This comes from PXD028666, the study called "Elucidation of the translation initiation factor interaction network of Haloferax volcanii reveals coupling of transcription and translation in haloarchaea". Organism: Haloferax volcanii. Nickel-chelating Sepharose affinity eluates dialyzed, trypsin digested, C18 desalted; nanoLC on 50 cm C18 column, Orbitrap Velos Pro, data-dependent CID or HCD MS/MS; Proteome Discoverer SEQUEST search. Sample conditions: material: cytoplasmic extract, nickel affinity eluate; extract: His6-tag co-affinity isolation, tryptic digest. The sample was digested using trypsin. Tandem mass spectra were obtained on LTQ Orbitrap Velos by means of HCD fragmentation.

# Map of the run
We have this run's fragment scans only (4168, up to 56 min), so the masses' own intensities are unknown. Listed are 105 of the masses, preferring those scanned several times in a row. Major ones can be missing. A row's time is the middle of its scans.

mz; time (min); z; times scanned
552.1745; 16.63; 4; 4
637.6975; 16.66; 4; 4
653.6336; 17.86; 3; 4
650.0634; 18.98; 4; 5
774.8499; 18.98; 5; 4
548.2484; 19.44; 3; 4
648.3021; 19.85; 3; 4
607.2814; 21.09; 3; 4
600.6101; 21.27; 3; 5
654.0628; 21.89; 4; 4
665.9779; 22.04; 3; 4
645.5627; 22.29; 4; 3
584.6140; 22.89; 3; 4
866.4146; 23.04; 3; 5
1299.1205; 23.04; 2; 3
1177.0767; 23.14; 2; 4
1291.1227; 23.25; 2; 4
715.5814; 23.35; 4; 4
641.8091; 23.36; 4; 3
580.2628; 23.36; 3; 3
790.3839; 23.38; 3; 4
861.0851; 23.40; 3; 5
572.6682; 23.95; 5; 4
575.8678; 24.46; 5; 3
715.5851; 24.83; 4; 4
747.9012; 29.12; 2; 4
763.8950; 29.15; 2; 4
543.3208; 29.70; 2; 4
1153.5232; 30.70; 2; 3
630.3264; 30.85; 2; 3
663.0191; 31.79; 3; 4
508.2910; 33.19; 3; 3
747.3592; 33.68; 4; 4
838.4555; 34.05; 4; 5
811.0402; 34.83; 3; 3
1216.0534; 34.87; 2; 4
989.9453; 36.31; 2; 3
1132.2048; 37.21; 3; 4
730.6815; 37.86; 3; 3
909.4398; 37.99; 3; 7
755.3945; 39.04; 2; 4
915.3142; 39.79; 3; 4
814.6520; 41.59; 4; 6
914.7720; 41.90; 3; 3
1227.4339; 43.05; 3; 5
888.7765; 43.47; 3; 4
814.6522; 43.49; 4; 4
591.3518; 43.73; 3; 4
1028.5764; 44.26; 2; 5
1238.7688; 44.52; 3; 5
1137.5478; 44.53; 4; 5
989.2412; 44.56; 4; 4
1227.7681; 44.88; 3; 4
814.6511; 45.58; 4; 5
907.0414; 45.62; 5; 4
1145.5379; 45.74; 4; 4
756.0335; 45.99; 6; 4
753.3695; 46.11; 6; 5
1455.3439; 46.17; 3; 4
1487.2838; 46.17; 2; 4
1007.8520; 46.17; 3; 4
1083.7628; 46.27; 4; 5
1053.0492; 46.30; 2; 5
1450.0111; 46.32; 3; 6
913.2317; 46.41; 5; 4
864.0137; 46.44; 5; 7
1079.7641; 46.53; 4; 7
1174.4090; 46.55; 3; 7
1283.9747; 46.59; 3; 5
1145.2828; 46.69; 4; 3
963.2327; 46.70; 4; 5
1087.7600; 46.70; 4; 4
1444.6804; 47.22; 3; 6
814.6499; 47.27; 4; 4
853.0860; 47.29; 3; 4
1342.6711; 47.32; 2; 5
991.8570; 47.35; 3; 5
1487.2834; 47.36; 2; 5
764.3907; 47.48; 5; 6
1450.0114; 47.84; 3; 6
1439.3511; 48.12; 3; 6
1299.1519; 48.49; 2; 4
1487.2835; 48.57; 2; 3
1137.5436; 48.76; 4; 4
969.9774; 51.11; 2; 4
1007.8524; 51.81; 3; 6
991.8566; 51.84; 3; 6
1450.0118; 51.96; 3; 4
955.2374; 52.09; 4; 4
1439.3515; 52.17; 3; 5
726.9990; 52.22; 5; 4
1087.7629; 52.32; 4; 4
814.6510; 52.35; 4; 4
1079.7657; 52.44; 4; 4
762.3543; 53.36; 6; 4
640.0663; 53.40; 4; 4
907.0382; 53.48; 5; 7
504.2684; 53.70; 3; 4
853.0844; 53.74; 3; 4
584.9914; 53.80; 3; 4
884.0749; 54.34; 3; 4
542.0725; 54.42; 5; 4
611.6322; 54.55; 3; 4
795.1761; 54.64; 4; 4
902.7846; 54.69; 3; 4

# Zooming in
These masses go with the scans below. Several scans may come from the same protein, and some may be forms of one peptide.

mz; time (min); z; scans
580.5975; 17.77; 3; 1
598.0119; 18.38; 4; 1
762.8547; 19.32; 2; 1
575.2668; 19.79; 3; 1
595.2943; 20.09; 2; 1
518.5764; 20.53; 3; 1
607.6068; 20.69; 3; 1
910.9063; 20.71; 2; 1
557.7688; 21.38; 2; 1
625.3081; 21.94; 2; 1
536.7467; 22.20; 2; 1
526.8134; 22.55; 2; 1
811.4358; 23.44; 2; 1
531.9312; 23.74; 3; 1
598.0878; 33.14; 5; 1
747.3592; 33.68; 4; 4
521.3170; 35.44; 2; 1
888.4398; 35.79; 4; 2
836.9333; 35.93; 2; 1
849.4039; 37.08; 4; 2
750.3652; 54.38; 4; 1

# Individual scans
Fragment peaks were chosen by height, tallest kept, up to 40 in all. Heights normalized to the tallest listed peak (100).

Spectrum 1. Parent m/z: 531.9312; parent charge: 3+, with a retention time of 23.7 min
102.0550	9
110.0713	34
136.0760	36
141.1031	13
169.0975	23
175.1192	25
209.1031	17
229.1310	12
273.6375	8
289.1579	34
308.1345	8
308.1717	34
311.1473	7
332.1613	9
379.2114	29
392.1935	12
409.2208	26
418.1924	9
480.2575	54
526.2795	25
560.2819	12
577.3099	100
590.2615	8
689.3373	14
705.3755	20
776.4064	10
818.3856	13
Ion assignments:
m/z 175.1192: y1 +R
m/z 409.2208: y3 +YA
m/z 480.2575: y4 +A
m/z 577.3099: y5 +P
m/z 289.1579: y5++
m/z 705.3755: y7 +GA
m/z 776.4064: y8 +A
m/z 308.1717: b3 +VAH
m/z 379.2114: b4 +A
m/z 526.2795: b5 +F
m/z 689.3373: b6 +Y
m/z 818.3856: b7 +E
m/z 229.1310: y2-NH3
m/z 392.1935: y3-NH3
m/z 560.2819: y5-NH3
m/z 141.1031: internal-AP-CO
m/z 169.0975: internal-AP
m/z 209.1031: internal-AH
m/z 332.1613: internal-PAY
m/z 102.0550: E immonium
m/z 110.0713: H immonium
m/z 136.0760: Y immonium
Proposed peptides:
* VAHAFYEAGAPAYAR	0.99
Source protein: serine O-acetyltransferase (FQA18_17640, A0A6C0UYX3)

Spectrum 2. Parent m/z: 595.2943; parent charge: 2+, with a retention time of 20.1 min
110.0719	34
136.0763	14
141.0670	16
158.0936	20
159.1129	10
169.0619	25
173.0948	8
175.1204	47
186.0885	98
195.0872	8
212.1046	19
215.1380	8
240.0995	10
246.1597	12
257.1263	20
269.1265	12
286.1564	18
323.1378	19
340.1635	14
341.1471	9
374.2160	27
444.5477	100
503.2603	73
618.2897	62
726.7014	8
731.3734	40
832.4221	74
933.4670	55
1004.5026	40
Ion assignments:
m/z 175.1204: y1 +R
m/z 374.2160: y3 +AQ
m/z 503.2603: y4 +E
m/z 618.2897: y5 +D
m/z 731.3734: y6 +L
m/z 832.4221: y7 +T
m/z 933.4670: y8 +T
m/z 1004.5026: y9 +A
m/z 186.0885: b2 +AN
m/z 257.1263: b3 +A
m/z 286.1564: y2-NH3
m/z 169.0619: b2-NH3
m/z 240.0995: b3-NH3
m/z 340.1635: b4-H2O
m/z 341.1471: b4-NH3
m/z 158.0936: a2
m/z 173.0948: internal-AT
Proposed peptides:
* ANATTLDEAQR	0.99
Source protein: DUF3209 family protein (GOC85_11635, A0A8T5C829)

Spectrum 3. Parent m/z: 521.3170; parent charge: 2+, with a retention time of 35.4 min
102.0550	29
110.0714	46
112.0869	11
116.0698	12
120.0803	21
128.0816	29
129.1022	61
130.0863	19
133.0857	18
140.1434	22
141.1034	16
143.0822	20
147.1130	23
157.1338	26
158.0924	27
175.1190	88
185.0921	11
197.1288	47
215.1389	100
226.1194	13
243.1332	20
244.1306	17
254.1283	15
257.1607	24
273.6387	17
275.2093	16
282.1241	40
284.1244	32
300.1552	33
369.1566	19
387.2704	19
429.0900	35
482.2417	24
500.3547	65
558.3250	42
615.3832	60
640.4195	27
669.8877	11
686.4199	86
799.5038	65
Ion assignments:
m/z 175.1190: y1 +R
m/z 387.2704: y3 +IV
m/z 500.3547: y4 +L
m/z 615.3832: y5 +D
m/z 686.4199: y6 +A
m/z 799.5038: y7 +L
m/z 243.1332: b2 +EL
m/z 158.0924: y1-NH3
m/z 257.1607: y2-NH3
m/z 102.0550: a1
m/z 215.1389: a2
m/z 300.1552: internal-LAD
m/z 112.0869: R-NH3 immonium
Proposed peptides:
* ELLADLIVR	0.99
Source protein: Thermosome subunit 2 (cct2, O30560)

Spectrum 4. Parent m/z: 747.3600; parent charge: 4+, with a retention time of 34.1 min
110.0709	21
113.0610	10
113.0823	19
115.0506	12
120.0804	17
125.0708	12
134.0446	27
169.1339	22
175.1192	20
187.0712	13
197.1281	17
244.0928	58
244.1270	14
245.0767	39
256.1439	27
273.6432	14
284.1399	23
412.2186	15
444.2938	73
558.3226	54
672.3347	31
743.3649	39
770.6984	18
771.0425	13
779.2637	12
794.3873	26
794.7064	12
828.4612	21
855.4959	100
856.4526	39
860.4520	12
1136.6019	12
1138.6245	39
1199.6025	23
Ion assignments:
m/z 134.0446: y1 +D
m/z 672.3347: b6
m/z 743.3649: b7 +A
m/z 856.4526: b8 +L
m/z 1199.6025: b11 +LDD
m/z 770.6984: b21+++
m/z 794.3873: b22+++ +A
m/z 245.0767: y2-H2O
m/z 828.4612: a8
m/z 110.0709: H immonium
m/z 120.0804: F immonium
Proposed peptides:
* LREGTDALLDDLGEAHHTLHDAFPVED	0.90
Source protein: DUF3209 family protein (GOC85_11635, A0A8T5C829)

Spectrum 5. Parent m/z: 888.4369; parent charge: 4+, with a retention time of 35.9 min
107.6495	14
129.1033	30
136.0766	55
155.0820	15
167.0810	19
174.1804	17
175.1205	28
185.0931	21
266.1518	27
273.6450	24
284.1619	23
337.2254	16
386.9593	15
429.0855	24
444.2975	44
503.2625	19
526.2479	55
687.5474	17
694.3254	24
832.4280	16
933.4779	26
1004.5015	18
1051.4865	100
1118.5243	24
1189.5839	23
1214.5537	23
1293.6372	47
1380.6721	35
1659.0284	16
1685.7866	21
Against scan 2, the neutral mass is about 2361.14 Da heavier. Shared peaks include scan 2's y1, y4, y7, y8 and y9.
Ion assignments:
m/z 175.1205: y1 +R
m/z 503.2625: y4 +EAQ
m/z 832.4280: y7 +TLD
m/z 933.4779: y8 +T
m/z 1004.5015: y9 +A
m/z 1118.5243: y10 +N
m/z 1189.5839: y11 +A
m/z 694.3254: b6
m/z 1051.4865: b9 +LED
m/z 526.2479: b9++
m/z 1214.5537: b10 +Y
m/z 1685.7866: b15
m/z 155.0820: internal-PG
m/z 136.0766: Y immonium
Proposed peptides:
* RHAEAELEDYLGDADPGPIQALANATTLDEAQR	0.90
Source protein: DUF3209 family protein (GOC85_11635, A0A8T5C829)

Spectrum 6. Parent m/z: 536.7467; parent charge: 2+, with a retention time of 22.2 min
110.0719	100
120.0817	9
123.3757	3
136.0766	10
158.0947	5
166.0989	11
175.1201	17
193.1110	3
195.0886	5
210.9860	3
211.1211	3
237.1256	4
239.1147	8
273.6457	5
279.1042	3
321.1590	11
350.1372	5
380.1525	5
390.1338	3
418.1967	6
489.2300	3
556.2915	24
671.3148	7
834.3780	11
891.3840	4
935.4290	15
Ion assignments:
m/z 175.1201: y1 +R
m/z 556.2915: y4 +AFY
m/z 671.3148: y5 +D
m/z 834.3780: y6 +Y
m/z 935.4290: y7 +T
m/z 239.1147: b2 +HT
m/z 158.0947: y1-NH3
m/z 321.1590: y2-NH3
m/z 211.1211: a2
m/z 350.1372: internal-YDA
m/z 110.0719: H immonium
m/z 120.0817: F immonium
m/z 136.0766: Y immonium
Proposed peptides:
* HTYDAFYR	0.99
Source protein: Cysteine hydrolase (JK351_17390, A0A8T5CHH5)

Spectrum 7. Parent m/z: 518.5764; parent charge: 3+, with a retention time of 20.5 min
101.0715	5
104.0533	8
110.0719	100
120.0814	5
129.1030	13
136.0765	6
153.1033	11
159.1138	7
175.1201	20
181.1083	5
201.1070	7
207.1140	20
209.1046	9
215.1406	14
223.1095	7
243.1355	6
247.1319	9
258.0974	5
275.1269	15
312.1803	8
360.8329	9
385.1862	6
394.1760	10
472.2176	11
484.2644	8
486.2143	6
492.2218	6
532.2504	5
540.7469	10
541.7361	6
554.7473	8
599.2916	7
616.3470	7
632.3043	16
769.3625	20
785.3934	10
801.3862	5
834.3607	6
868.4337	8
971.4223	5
Ion assignments:
m/z 175.1201: y1 +R
m/z 632.3043: y6
m/z 769.3625: y7 +H
m/z 385.1862: y7++
m/z 868.4337: y8 +V
m/z 243.1355: b2 +LE
m/z 215.1406: a2
m/z 181.1083: internal-HA-CO
m/z 209.1046: internal-HA
m/z 101.0715: Q immonium
m/z 110.0719: H immonium
Proposed peptides:
* LEADQEVHAEEGAR	0.90
Source protein: HD domain-containing protein (FQA18_16335, A0A558G785)

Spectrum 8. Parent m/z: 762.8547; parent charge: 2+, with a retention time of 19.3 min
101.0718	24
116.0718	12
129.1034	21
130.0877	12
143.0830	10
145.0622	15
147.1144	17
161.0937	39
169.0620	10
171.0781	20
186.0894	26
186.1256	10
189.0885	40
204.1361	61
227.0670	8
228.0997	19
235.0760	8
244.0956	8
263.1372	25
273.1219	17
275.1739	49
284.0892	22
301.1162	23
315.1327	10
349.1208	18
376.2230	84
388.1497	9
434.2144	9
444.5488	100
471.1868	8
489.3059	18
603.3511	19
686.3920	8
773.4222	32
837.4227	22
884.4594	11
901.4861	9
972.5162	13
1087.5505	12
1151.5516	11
Ion assignments:
m/z 147.1144: y1 +K
m/z 204.1361: y2 +G
m/z 275.1739: y3 +A
m/z 376.2230: y4 +T
m/z 489.3059: y5 +I
m/z 603.3511: y6 +N
m/z 837.4227: y8 +SM[Oxidation]
m/z 1151.5516: y11 +DAQ
m/z 189.0885: b2 +TS
m/z 129.1034: y1-H2O
m/z 130.0877: y1-NH3
m/z 186.1256: y2-H2O
m/z 686.3920: y7-CH4SO
m/z 773.4222: y8-CH4SO
m/z 901.4861: y9-CH4SO
m/z 972.5162: y10-CH4SO
m/z 1087.5505: y11-CH4SO
m/z 171.0781: b2-H2O
m/z 228.0997: b3-H2O
m/z 471.1868: b5-H2O
m/z 161.0937: a2
m/z 145.0622: internal-SG
m/z 186.0894: internal-GQ
m/z 235.0760: internal-SM[Oxidation]
m/z 244.0956: internal-QD
m/z 273.1219: internal-SGQ
m/z 301.1162: internal-GQD
m/z 315.1327: internal-QDA
m/z 349.1208: internal-SM[Oxidation]N
m/z 388.1497: internal-SGQD
m/z 101.0718: Q immonium
Proposed peptides:
* TSGQDAQSM[Oxidation]NITAGK	0.99
Source protein: Thermosome subunit 1 (cct1, O30561)

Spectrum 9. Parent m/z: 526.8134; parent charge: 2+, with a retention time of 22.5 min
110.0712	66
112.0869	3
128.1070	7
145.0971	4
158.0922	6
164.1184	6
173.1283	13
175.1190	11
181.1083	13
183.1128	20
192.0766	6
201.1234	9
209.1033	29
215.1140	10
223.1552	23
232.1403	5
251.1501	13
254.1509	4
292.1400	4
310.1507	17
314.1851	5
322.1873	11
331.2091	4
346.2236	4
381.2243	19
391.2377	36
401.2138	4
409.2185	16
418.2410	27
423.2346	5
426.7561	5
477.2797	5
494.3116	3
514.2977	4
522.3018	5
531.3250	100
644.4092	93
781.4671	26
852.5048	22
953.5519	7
Ion assignments:
m/z 175.1190: y1 +R
m/z 232.1403: y2 +G
m/z 331.2091: y3 +V
m/z 418.2410: y4 +S
m/z 531.3250: y5 +L
m/z 644.4092: y6 +I
m/z 781.4671: y7 +H
m/z 391.2377: y7++
m/z 852.5048: y8 +A
m/z 426.7561: y8++
m/z 953.5519: y9 +T
m/z 477.2797: y9++
m/z 201.1234: b2 +VT
m/z 409.2185: b4 +AH
m/z 522.3018: b5 +I
m/z 158.0922: y1-NH3
m/z 215.1140: y2-NH3
m/z 314.1851: y3-NH3
m/z 401.2138: y4-NH3
m/z 514.2977: y5-NH3
m/z 183.1128: b2-H2O
m/z 254.1509: b3-H2O
m/z 173.1283: a2
m/z 381.2243: a4
m/z 494.3116: a5
m/z 181.1083: internal-AH-CO
m/z 209.1033: internal-AH
m/z 223.1552: internal-HI-CO
m/z 251.1501: internal-HI
m/z 292.1400: internal-TAH-H2O
m/z 310.1507: internal-TAH
m/z 322.1873: internal-AHI
m/z 423.2346: internal-TAHI
m/z 110.0712: H immonium
m/z 112.0869: R-NH3 immonium
Proposed peptides:
* VTAHILSVGR	0.99
Source protein: Cell surface glycoprotein (csg, P25062)

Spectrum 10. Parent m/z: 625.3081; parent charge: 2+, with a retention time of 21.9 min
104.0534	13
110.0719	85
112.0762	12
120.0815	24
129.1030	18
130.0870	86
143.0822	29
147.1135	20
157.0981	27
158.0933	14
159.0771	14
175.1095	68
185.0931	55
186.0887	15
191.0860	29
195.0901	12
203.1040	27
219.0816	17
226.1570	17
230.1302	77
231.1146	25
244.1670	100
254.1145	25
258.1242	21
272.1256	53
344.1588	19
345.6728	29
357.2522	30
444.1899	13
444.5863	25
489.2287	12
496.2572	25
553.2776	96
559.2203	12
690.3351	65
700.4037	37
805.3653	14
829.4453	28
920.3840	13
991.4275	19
Ion assignments:
m/z 147.1135: y1 +K
m/z 244.1670: y2 +P
m/z 357.2522: y3 +L
m/z 700.4037: y7
m/z 829.4453: y8 +E
m/z 203.1040: b2 +TT
m/z 129.1030: y1-H2O
m/z 130.0870: y1-NH3
m/z 226.1570: y2-H2O
m/z 185.0931: b2-H2O
m/z 272.1256: b3-H2O
m/z 175.1095: a2
m/z 344.1588: internal-GTGQ
m/z 104.0534: M immonium
Proposed peptides:
* TTSMEGTGQLPK	0.99
Source protein: Serine--tRNA ligase (serS, A0A558GF10)

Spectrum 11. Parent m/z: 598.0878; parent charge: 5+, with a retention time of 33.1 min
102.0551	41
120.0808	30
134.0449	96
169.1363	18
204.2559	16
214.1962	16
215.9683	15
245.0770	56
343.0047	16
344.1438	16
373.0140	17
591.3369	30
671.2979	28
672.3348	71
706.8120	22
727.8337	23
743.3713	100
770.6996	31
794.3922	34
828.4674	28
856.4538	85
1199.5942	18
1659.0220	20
Same neutral mass as scan 4, at another charge. The peaks in common include that scan's b6, b7, b8, b11, b21+++, b22+++ and y1.
Ion assignments:
m/z 134.0449: y1 +D
m/z 672.3348: b6
m/z 743.3713: b7 +A
m/z 856.4538: b8 +L
m/z 1199.5942: b11 +LDD
m/z 770.6996: b21+++
m/z 794.3922: b22+++ +A
m/z 245.0770: y2-H2O
m/z 344.1438: y3-H2O
m/z 102.0551: E immonium
m/z 120.0808: F immonium
Proposed peptides:
* LREGTDALLDDLGEAHHTLHDAFPVED	0.90
Source protein: DUF3209 family protein (GOC85_11635, A0A8T5C829)

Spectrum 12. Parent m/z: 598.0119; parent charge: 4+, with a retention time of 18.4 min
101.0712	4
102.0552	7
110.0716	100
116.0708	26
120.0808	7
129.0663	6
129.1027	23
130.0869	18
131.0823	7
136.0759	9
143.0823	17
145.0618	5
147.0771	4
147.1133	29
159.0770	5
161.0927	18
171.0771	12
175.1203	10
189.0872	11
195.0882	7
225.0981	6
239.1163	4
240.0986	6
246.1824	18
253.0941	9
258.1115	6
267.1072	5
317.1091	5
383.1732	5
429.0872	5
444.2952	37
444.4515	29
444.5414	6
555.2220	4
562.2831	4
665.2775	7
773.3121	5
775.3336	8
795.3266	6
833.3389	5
Ion assignments:
m/z 147.1133: y1 +K
m/z 246.1824: y2 +V
m/z 562.2831: y5 +SND
m/z 189.0872: b2 +ST
m/z 795.3266: b14++
m/z 129.1027: y1-H2O
m/z 130.0869: y1-NH3
m/z 171.0771: b2-H2O
m/z 258.1115: b3-H2O
m/z 161.0927: a2
m/z 131.0823: internal-SA-CO
m/z 159.0770: internal-SA
m/z 225.0981: internal-DH-CO
m/z 239.1163: internal-HT
m/z 253.0941: internal-DH
m/z 317.1091: internal-SND
m/z 102.0552: E immonium
m/z 110.0716: H immonium
m/z 136.0759: Y immonium
Proposed peptides:
* STSADHTDERPNYDHTSNDVK	0.90
Source protein: D-lactate dehydrogenase (cytochrome) (JK351_18230, A0A8T5CJK3)

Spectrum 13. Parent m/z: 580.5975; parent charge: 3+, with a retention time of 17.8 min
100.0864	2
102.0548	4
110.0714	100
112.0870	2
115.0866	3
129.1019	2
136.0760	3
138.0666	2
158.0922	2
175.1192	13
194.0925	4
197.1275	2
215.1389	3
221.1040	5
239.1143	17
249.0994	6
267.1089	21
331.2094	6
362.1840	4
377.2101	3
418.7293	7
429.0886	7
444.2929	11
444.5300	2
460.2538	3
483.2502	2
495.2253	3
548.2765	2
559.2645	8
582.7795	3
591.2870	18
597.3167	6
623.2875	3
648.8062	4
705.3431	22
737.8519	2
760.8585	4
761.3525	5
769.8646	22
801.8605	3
Ion assignments:
m/z 175.1192: y1 +R
m/z 331.2094: y3 +GV
m/z 460.2538: y4 +E
m/z 597.3167: y5 +H
m/z 377.2101: y6++ +R
m/z 623.2875: y10++
m/z 801.8605: y13++ +ELD
m/z 267.1089: b2 +HE
m/z 495.2253: b4 +LD
m/z 158.0922: y1-NH3
m/z 591.2870: y10-CH4SO++
m/z 769.8646: y13-CH4SO++
m/z 249.0994: b2-H2O
m/z 362.1840: b3-H2O
m/z 239.1143: a2
m/z 559.2645: parent-CH4SO+++
m/z 102.0548: E immonium
m/z 110.0714: H immonium
m/z 112.0870: R-NH3 immonium
Proposed peptides:
* HELDSEEM[Oxidation]RHEGVR	0.99
Source protein: Uncharacterized protein (JK351_16145, A0A8T5C5B4)

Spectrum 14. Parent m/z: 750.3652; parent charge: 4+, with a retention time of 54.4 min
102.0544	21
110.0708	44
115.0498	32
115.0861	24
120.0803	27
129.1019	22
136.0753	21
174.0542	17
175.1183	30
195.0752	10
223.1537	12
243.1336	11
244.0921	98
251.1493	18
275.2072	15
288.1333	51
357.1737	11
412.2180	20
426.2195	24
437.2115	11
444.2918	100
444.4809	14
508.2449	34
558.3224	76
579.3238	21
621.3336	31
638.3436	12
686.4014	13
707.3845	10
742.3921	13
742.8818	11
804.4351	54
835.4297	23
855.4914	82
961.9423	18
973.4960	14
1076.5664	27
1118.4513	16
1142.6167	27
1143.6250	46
Ion assignments:
m/z 175.1183: y1 +R
m/z 579.3238: y5
m/z 707.3845: y6 +Q
m/z 804.4351: y7 +P
m/z 251.1493: b2 +HL
m/z 437.2115: b4 +DA
m/z 508.2449: b5 +A
m/z 621.3336: b6 +L
m/z 835.4297: b8 +VD
m/z 223.1537: a2
m/z 102.0544: E immonium
m/z 110.0708: H immonium
m/z 136.0753: Y immonium
Proposed peptides:
* HLDAALVDLESEATRIDDDDPQAGYLR	0.90
Source protein: DUF3209 family protein (GOC85_11635, A0A8T5C829)

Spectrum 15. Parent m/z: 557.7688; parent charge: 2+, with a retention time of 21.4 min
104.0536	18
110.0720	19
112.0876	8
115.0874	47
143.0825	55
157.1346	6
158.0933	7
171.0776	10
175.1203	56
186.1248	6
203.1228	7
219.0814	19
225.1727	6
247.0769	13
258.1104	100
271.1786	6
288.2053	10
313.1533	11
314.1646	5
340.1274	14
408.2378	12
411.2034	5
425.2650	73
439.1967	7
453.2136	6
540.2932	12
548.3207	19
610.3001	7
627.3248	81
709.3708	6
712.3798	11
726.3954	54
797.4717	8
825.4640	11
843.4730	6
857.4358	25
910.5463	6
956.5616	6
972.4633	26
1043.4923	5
Ion assignments:
m/z 175.1203: y1 +R
m/z 288.2053: y2 +I
m/z 425.2650: y3 +H
m/z 540.2932: y4 +D
m/z 627.3248: y5 +S
m/z 314.1646: y5++
m/z 726.3954: y6 +V
m/z 857.4358: y7 +M
m/z 972.4633: y8 +D
m/z 1043.4923: y9 +A
m/z 143.0825: b2 +AA
m/z 258.1104: b3 +D
m/z 158.0933: y1-NH3
m/z 271.1786: y2-NH3
m/z 408.2378: y3-NH3
m/z 610.3001: y5-NH3
m/z 709.3708: y6-NH3
m/z 115.0874: a2
m/z 219.0814: internal-DM-CO
m/z 247.0769: internal-DM
m/z 340.1274: internal-SDH
m/z 439.1967: internal-VSDH
m/z 453.2136: internal-SDHI
m/z 104.0536: M immonium
m/z 110.0720: H immonium
m/z 112.0876: R-NH3 immonium
Proposed peptides:
* AADMVSDHIR	0.99
Source protein: DNA polymerase sliding clamp (pcn, D0VWY8)

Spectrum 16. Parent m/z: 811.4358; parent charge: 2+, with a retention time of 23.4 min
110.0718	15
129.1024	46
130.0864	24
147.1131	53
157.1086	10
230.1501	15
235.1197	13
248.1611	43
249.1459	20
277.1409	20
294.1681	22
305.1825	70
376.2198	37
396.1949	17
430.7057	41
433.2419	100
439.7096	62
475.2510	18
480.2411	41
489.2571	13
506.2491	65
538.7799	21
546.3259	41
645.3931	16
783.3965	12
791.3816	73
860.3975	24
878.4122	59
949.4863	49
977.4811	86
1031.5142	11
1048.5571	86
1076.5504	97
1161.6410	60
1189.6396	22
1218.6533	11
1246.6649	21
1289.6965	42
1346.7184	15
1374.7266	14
Ion assignments:
m/z 147.1131: y1 +K
m/z 248.1611: y2 +T
m/z 305.1825: y3 +G
m/z 376.2198: y4 +A
m/z 433.2419: y5 +G
m/z 546.3259: y6 +I
m/z 645.3931: y7 +V
m/z 294.1681: b2 +RH
m/z 506.2491: b4 +PD
m/z 791.3816: b7 +IGD
m/z 878.4122: b8 +S
m/z 439.7096: b8++
m/z 977.4811: b9 +V
m/z 1076.5504: b10 +V
m/z 538.7799: b10++
m/z 1189.6396: b11 +I
m/z 1246.6649: b12 +G
m/z 1374.7266: b14 +AG
m/z 129.1024: y1-H2O
m/z 130.0864: y1-NH3
m/z 230.1501: y2-H2O
m/z 277.1409: b2-NH3
m/z 860.3975: b8-H2O
m/z 430.7057: b8-H2O++
m/z 480.2411: b9-H2O++
m/z 949.4863: a9
m/z 1048.5571: a10
m/z 1161.6410: a11
m/z 1346.7184: a14
m/z 235.1197: internal-HP
m/z 110.0718: H immonium
Proposed peptides:
* RHPDIGDSVVIGAGTK	0.99
Source protein: serine O-acetyltransferase (FQA18_17640, A0A6C0UYX3)

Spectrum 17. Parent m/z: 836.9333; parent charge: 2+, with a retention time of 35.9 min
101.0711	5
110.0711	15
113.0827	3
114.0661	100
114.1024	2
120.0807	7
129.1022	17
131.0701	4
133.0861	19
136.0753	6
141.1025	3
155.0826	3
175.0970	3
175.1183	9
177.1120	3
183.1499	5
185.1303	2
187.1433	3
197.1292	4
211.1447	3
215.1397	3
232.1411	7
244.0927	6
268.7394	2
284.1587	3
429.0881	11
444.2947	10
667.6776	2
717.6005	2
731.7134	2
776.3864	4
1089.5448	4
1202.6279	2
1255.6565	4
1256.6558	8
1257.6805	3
Ion assignments:
m/z 175.1183: y1 +R
m/z 232.1411: y2 +G
m/z 776.3864: y8
m/z 1089.5448: y11 +DVV
m/z 1202.6279: y12 +L
m/z 1255.6565: b13
m/z 1256.6558: y13-NH3
m/z 129.1022: a2
m/z 101.0711: Q immonium
Proposed peptides:
* GVQDALDVVASTVADGR	0.70
Source protein: Thermosome subunit 2 (cct2, O30560), if the peptide is right

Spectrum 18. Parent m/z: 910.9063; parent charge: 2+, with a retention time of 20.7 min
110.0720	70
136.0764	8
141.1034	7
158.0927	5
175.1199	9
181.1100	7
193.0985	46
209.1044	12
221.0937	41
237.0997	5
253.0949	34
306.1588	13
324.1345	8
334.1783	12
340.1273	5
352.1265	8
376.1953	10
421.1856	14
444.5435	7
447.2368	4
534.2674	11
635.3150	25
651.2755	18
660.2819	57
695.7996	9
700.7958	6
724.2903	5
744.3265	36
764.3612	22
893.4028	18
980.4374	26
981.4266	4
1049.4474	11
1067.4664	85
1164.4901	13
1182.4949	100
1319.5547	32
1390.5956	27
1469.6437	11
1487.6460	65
Ion assignments:
m/z 175.1199: y1 +R
m/z 376.1953: y4 +GSG
m/z 447.2368: y5 +A
m/z 534.2674: y6 +S
m/z 635.3150: y7 +T
m/z 764.3612: y8 +E
m/z 893.4028: y9 +E
m/z 980.4374: y10 +S
m/z 1067.4664: y11 +S
m/z 1182.4949: y12 +D
m/z 1319.5547: y13 +H
m/z 660.2819: y13++
m/z 1390.5956: y14 +A
m/z 695.7996: y14++
m/z 1487.6460: y15 +P
m/z 744.3265: y15++
m/z 221.0937: b2 +GY
m/z 334.1783: b3 +L
m/z 158.0927: y1-NH3
m/z 1049.4474: y11-H2O
m/z 1164.4901: y12-H2O
m/z 651.2755: y13-H2O++
m/z 1469.6437: y15-H2O
m/z 193.0985: a2
m/z 181.1100: internal-AH-CO
m/z 209.1044: internal-AH
m/z 253.0949: internal-HD
m/z 306.1588: internal-PAH
m/z 324.1345: internal-AHD
m/z 340.1273: internal-HDS
m/z 421.1856: internal-PAHD
m/z 110.0720: H immonium
m/z 136.0764: Y immonium
Proposed peptides:
* GYLPAHDSSEETSAGSGR	0.99
Source protein: Plant-type L-asparaginase (JK351_04110, A0A8T5BZ86)

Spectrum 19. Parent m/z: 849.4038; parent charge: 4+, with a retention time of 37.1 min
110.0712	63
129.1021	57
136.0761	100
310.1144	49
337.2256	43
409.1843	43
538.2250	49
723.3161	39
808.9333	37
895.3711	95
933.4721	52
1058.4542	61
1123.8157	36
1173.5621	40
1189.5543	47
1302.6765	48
Ion assignments:
m/z 933.4721: y8
m/z 1302.6765: y12
m/z 409.1843: b4
m/z 538.2250: b5 +E
m/z 895.3711: b8 +LED
m/z 1058.4542: b9 +Y
m/z 110.0712: H immonium
m/z 136.0761: Y immonium
Proposed peptides:
* HAEAELEDYLGDADPGPIQALANATTLDEAQR	0.60
Source protein: DUF3209 family protein (GOC85_11635, A0A8T5C829), if the peptide is right

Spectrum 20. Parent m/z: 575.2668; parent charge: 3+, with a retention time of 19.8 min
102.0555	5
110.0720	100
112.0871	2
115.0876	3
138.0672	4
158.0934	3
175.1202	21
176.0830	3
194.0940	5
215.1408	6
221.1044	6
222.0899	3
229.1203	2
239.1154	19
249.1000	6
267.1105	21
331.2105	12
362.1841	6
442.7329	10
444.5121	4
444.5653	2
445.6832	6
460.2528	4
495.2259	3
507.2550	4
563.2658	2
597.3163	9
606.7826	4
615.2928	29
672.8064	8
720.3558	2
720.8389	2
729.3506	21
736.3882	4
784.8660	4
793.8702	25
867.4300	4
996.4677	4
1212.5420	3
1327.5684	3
Compared with scan 13, this peptide measures about 15.99 Da lighter. Shared peaks include that scan's b2, b4, y1, y3, y4 and y5. Shifted by that mass, divided by the ion's charge: scan 13's y10++ to 615.2928, y13++ to 793.8702.
Ion assignments:
m/z 175.1202: y1 +R
m/z 331.2105: y3 +GV
m/z 460.2528: y4 +E
m/z 597.3163: y5 +H
m/z 442.7329: y7++ +MR
m/z 507.2550: y8++ +E
m/z 615.2928: y10++ +SE
m/z 672.8064: y11++ +D
m/z 729.3506: y12++ +L
m/z 793.8702: y13++ +E
m/z 267.1105: b2 +HE
m/z 495.2259: b4 +LD
m/z 158.0934: y1-NH3
m/z 736.3882: y6-NH3
m/z 867.4300: y7-NH3
m/z 996.4677: y8-NH3
m/z 563.2658: y9-NH3++
m/z 1212.5420: y10-NH3
m/z 606.7826: y10-NH3++
m/z 1327.5684: y11-NH3
m/z 720.8389: y12-NH3++
m/z 784.8660: y13-H2O++
m/z 249.1000: b2-H2O
m/z 362.1841: b3-H2O
m/z 239.1154: a2
m/z 229.1203: internal-LD
m/z 102.0555: E immonium
m/z 110.0720: H immonium
m/z 112.0871: R-NH3 immonium
Proposed peptides:
* HELDSEEMRHEGVR	0.99
Source protein: Uncharacterized protein (JK351_16145, A0A8T5C5B4)

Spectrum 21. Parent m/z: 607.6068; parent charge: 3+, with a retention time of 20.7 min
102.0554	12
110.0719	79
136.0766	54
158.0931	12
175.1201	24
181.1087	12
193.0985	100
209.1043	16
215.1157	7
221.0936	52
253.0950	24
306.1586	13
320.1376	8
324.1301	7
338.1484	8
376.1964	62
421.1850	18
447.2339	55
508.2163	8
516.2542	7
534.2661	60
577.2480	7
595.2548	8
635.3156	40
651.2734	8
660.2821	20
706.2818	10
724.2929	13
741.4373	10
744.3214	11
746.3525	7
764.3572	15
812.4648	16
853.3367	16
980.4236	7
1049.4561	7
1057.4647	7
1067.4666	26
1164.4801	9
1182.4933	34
The same neutral mass as scan 18, in a different charge state and at about the same time. Recurring here: that scan's y5, y6, y7, y8, y11, y12, y13++ and y15++.
Ion assignments:
m/z 175.1201: y1 +R
m/z 376.1964: y4 +GSG
m/z 447.2339: y5 +A
m/z 534.2661: y6 +S
m/z 635.3156: y7 +T
m/z 764.3572: y8 +E
m/z 1067.4666: y11 +SSE
m/z 1182.4933: y12 +D
m/z 660.2821: y13++ +H
m/z 744.3214: y15++ +PA
m/z 221.0936: b2 +GY
m/z 1057.4647: b10
m/z 158.0931: y1-NH3
m/z 215.1157: y2-NH3
m/z 516.2542: y6-H2O
m/z 746.3525: y8-H2O
m/z 1049.4561: y11-H2O
m/z 1164.4801: y12-H2O
m/z 651.2734: y13-H2O++
m/z 193.0985: a2
m/z 181.1087: internal-AH-CO
m/z 209.1043: internal-AH
m/z 253.0950: internal-HD
m/z 306.1586: internal-PAH
m/z 324.1301: internal-AHD
m/z 421.1850: internal-PAHD
m/z 508.2163: internal-PAHDS
m/z 595.2548: internal-PAHDSS
m/z 102.0554: E immonium
m/z 110.0719: H immonium
m/z 136.0766: Y immonium
Proposed peptides:
* GYLPAHDSSEETSAGSGR	0.99
Source protein: Plant-type L-asparaginase (JK351_04110, A0A8T5BZ86)

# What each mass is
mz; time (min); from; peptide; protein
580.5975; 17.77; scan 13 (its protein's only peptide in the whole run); HELDSEEM[Oxidation]RHEGVR; Uncharacterized protein (A0A8T5C5B4) (rests on one peptide)
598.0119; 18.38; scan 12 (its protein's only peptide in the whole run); STSADHTDERPNYDHTSNDVK; D-lactate dehydrogenase (cytochrome) (A0A8T5CJK3) (rests on one peptide)
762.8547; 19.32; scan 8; TSGQDAQSM[Oxidation]NITAGK; cct1
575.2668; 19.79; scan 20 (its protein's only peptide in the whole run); HELDSEEMRHEGVR; Uncharacterized protein (A0A8T5C5B4) (rests on one peptide)
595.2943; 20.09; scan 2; ANATTLDEAQR; DUF3209 family protein (A0A8T5C829)
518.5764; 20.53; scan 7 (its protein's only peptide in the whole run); LEADQEVHAEEGAR; HD domain-containing protein (A0A558G785) (rests on one peptide)
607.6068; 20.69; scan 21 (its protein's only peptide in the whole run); GYLPAHDSSEETSAGSGR; Plant-type L-asparaginase (A0A8T5BZ86) (rests on one peptide)
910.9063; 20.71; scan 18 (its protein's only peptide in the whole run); GYLPAHDSSEETSAGSGR; Plant-type L-asparaginase (A0A8T5BZ86) (rests on one peptide)
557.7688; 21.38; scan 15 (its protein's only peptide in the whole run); AADMVSDHIR; pcn (rests on one peptide)
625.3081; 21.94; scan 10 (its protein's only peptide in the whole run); TTSMEGTGQLPK; serS (rests on one peptide)
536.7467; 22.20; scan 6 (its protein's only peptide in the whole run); HTYDAFYR; Cysteine hydrolase (A0A8T5CHH5) (rests on one peptide)
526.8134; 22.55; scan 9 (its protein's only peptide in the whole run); VTAHILSVGR; csg (rests on one peptide)
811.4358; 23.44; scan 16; RHPDIGDSVVIGAGTK; serine O-acetyltransferase (A0A6C0UYX3)
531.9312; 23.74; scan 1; VAHAFYEAGAPAYAR; serine O-acetyltransferase (A0A6C0UYX3)
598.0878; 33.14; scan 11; LREGTDALLDDLGEAHHTLHDAFPVED; DUF3209 family protein (A0A8T5C829)
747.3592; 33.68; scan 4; LREGTDALLDDLGEAHHTLHDAFPVED; DUF3209 family protein (A0A8T5C829)
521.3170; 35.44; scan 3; ELLADLIVR; cct2
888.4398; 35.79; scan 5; RHAEAELEDYLGDADPGPIQALANATTLDEAQR; DUF3209 family protein (A0A8T5C829)
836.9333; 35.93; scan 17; GVQDALDVVASTVADGR (uncertain); cct2, if the peptide is right
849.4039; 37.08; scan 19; HAEAELEDYLGDADPGPIQALANATTLDEAQR (uncertain); DUF3209 family protein (A0A8T5C829), if the peptide is right
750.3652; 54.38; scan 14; HLDAALVDLESEATRIDDDDPQAGYLR; DUF3209 family protein (A0A8T5C829)

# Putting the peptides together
- Scans 1 and 16: 2 peptides of serine O-acetyltransferase (FQA18_17640, A0A6C0UYX3). These scans cover residues 142-156 and 229-244 of its 287 residues.
- Scans 2, 4, 5, 11 and 14: 4 peptides of DUF3209 family protein (GOC85_11635, A0A8T5C829). These scans cover residues 26-85 and 101-127 of its 127 residues. Scan 19 may belong here too.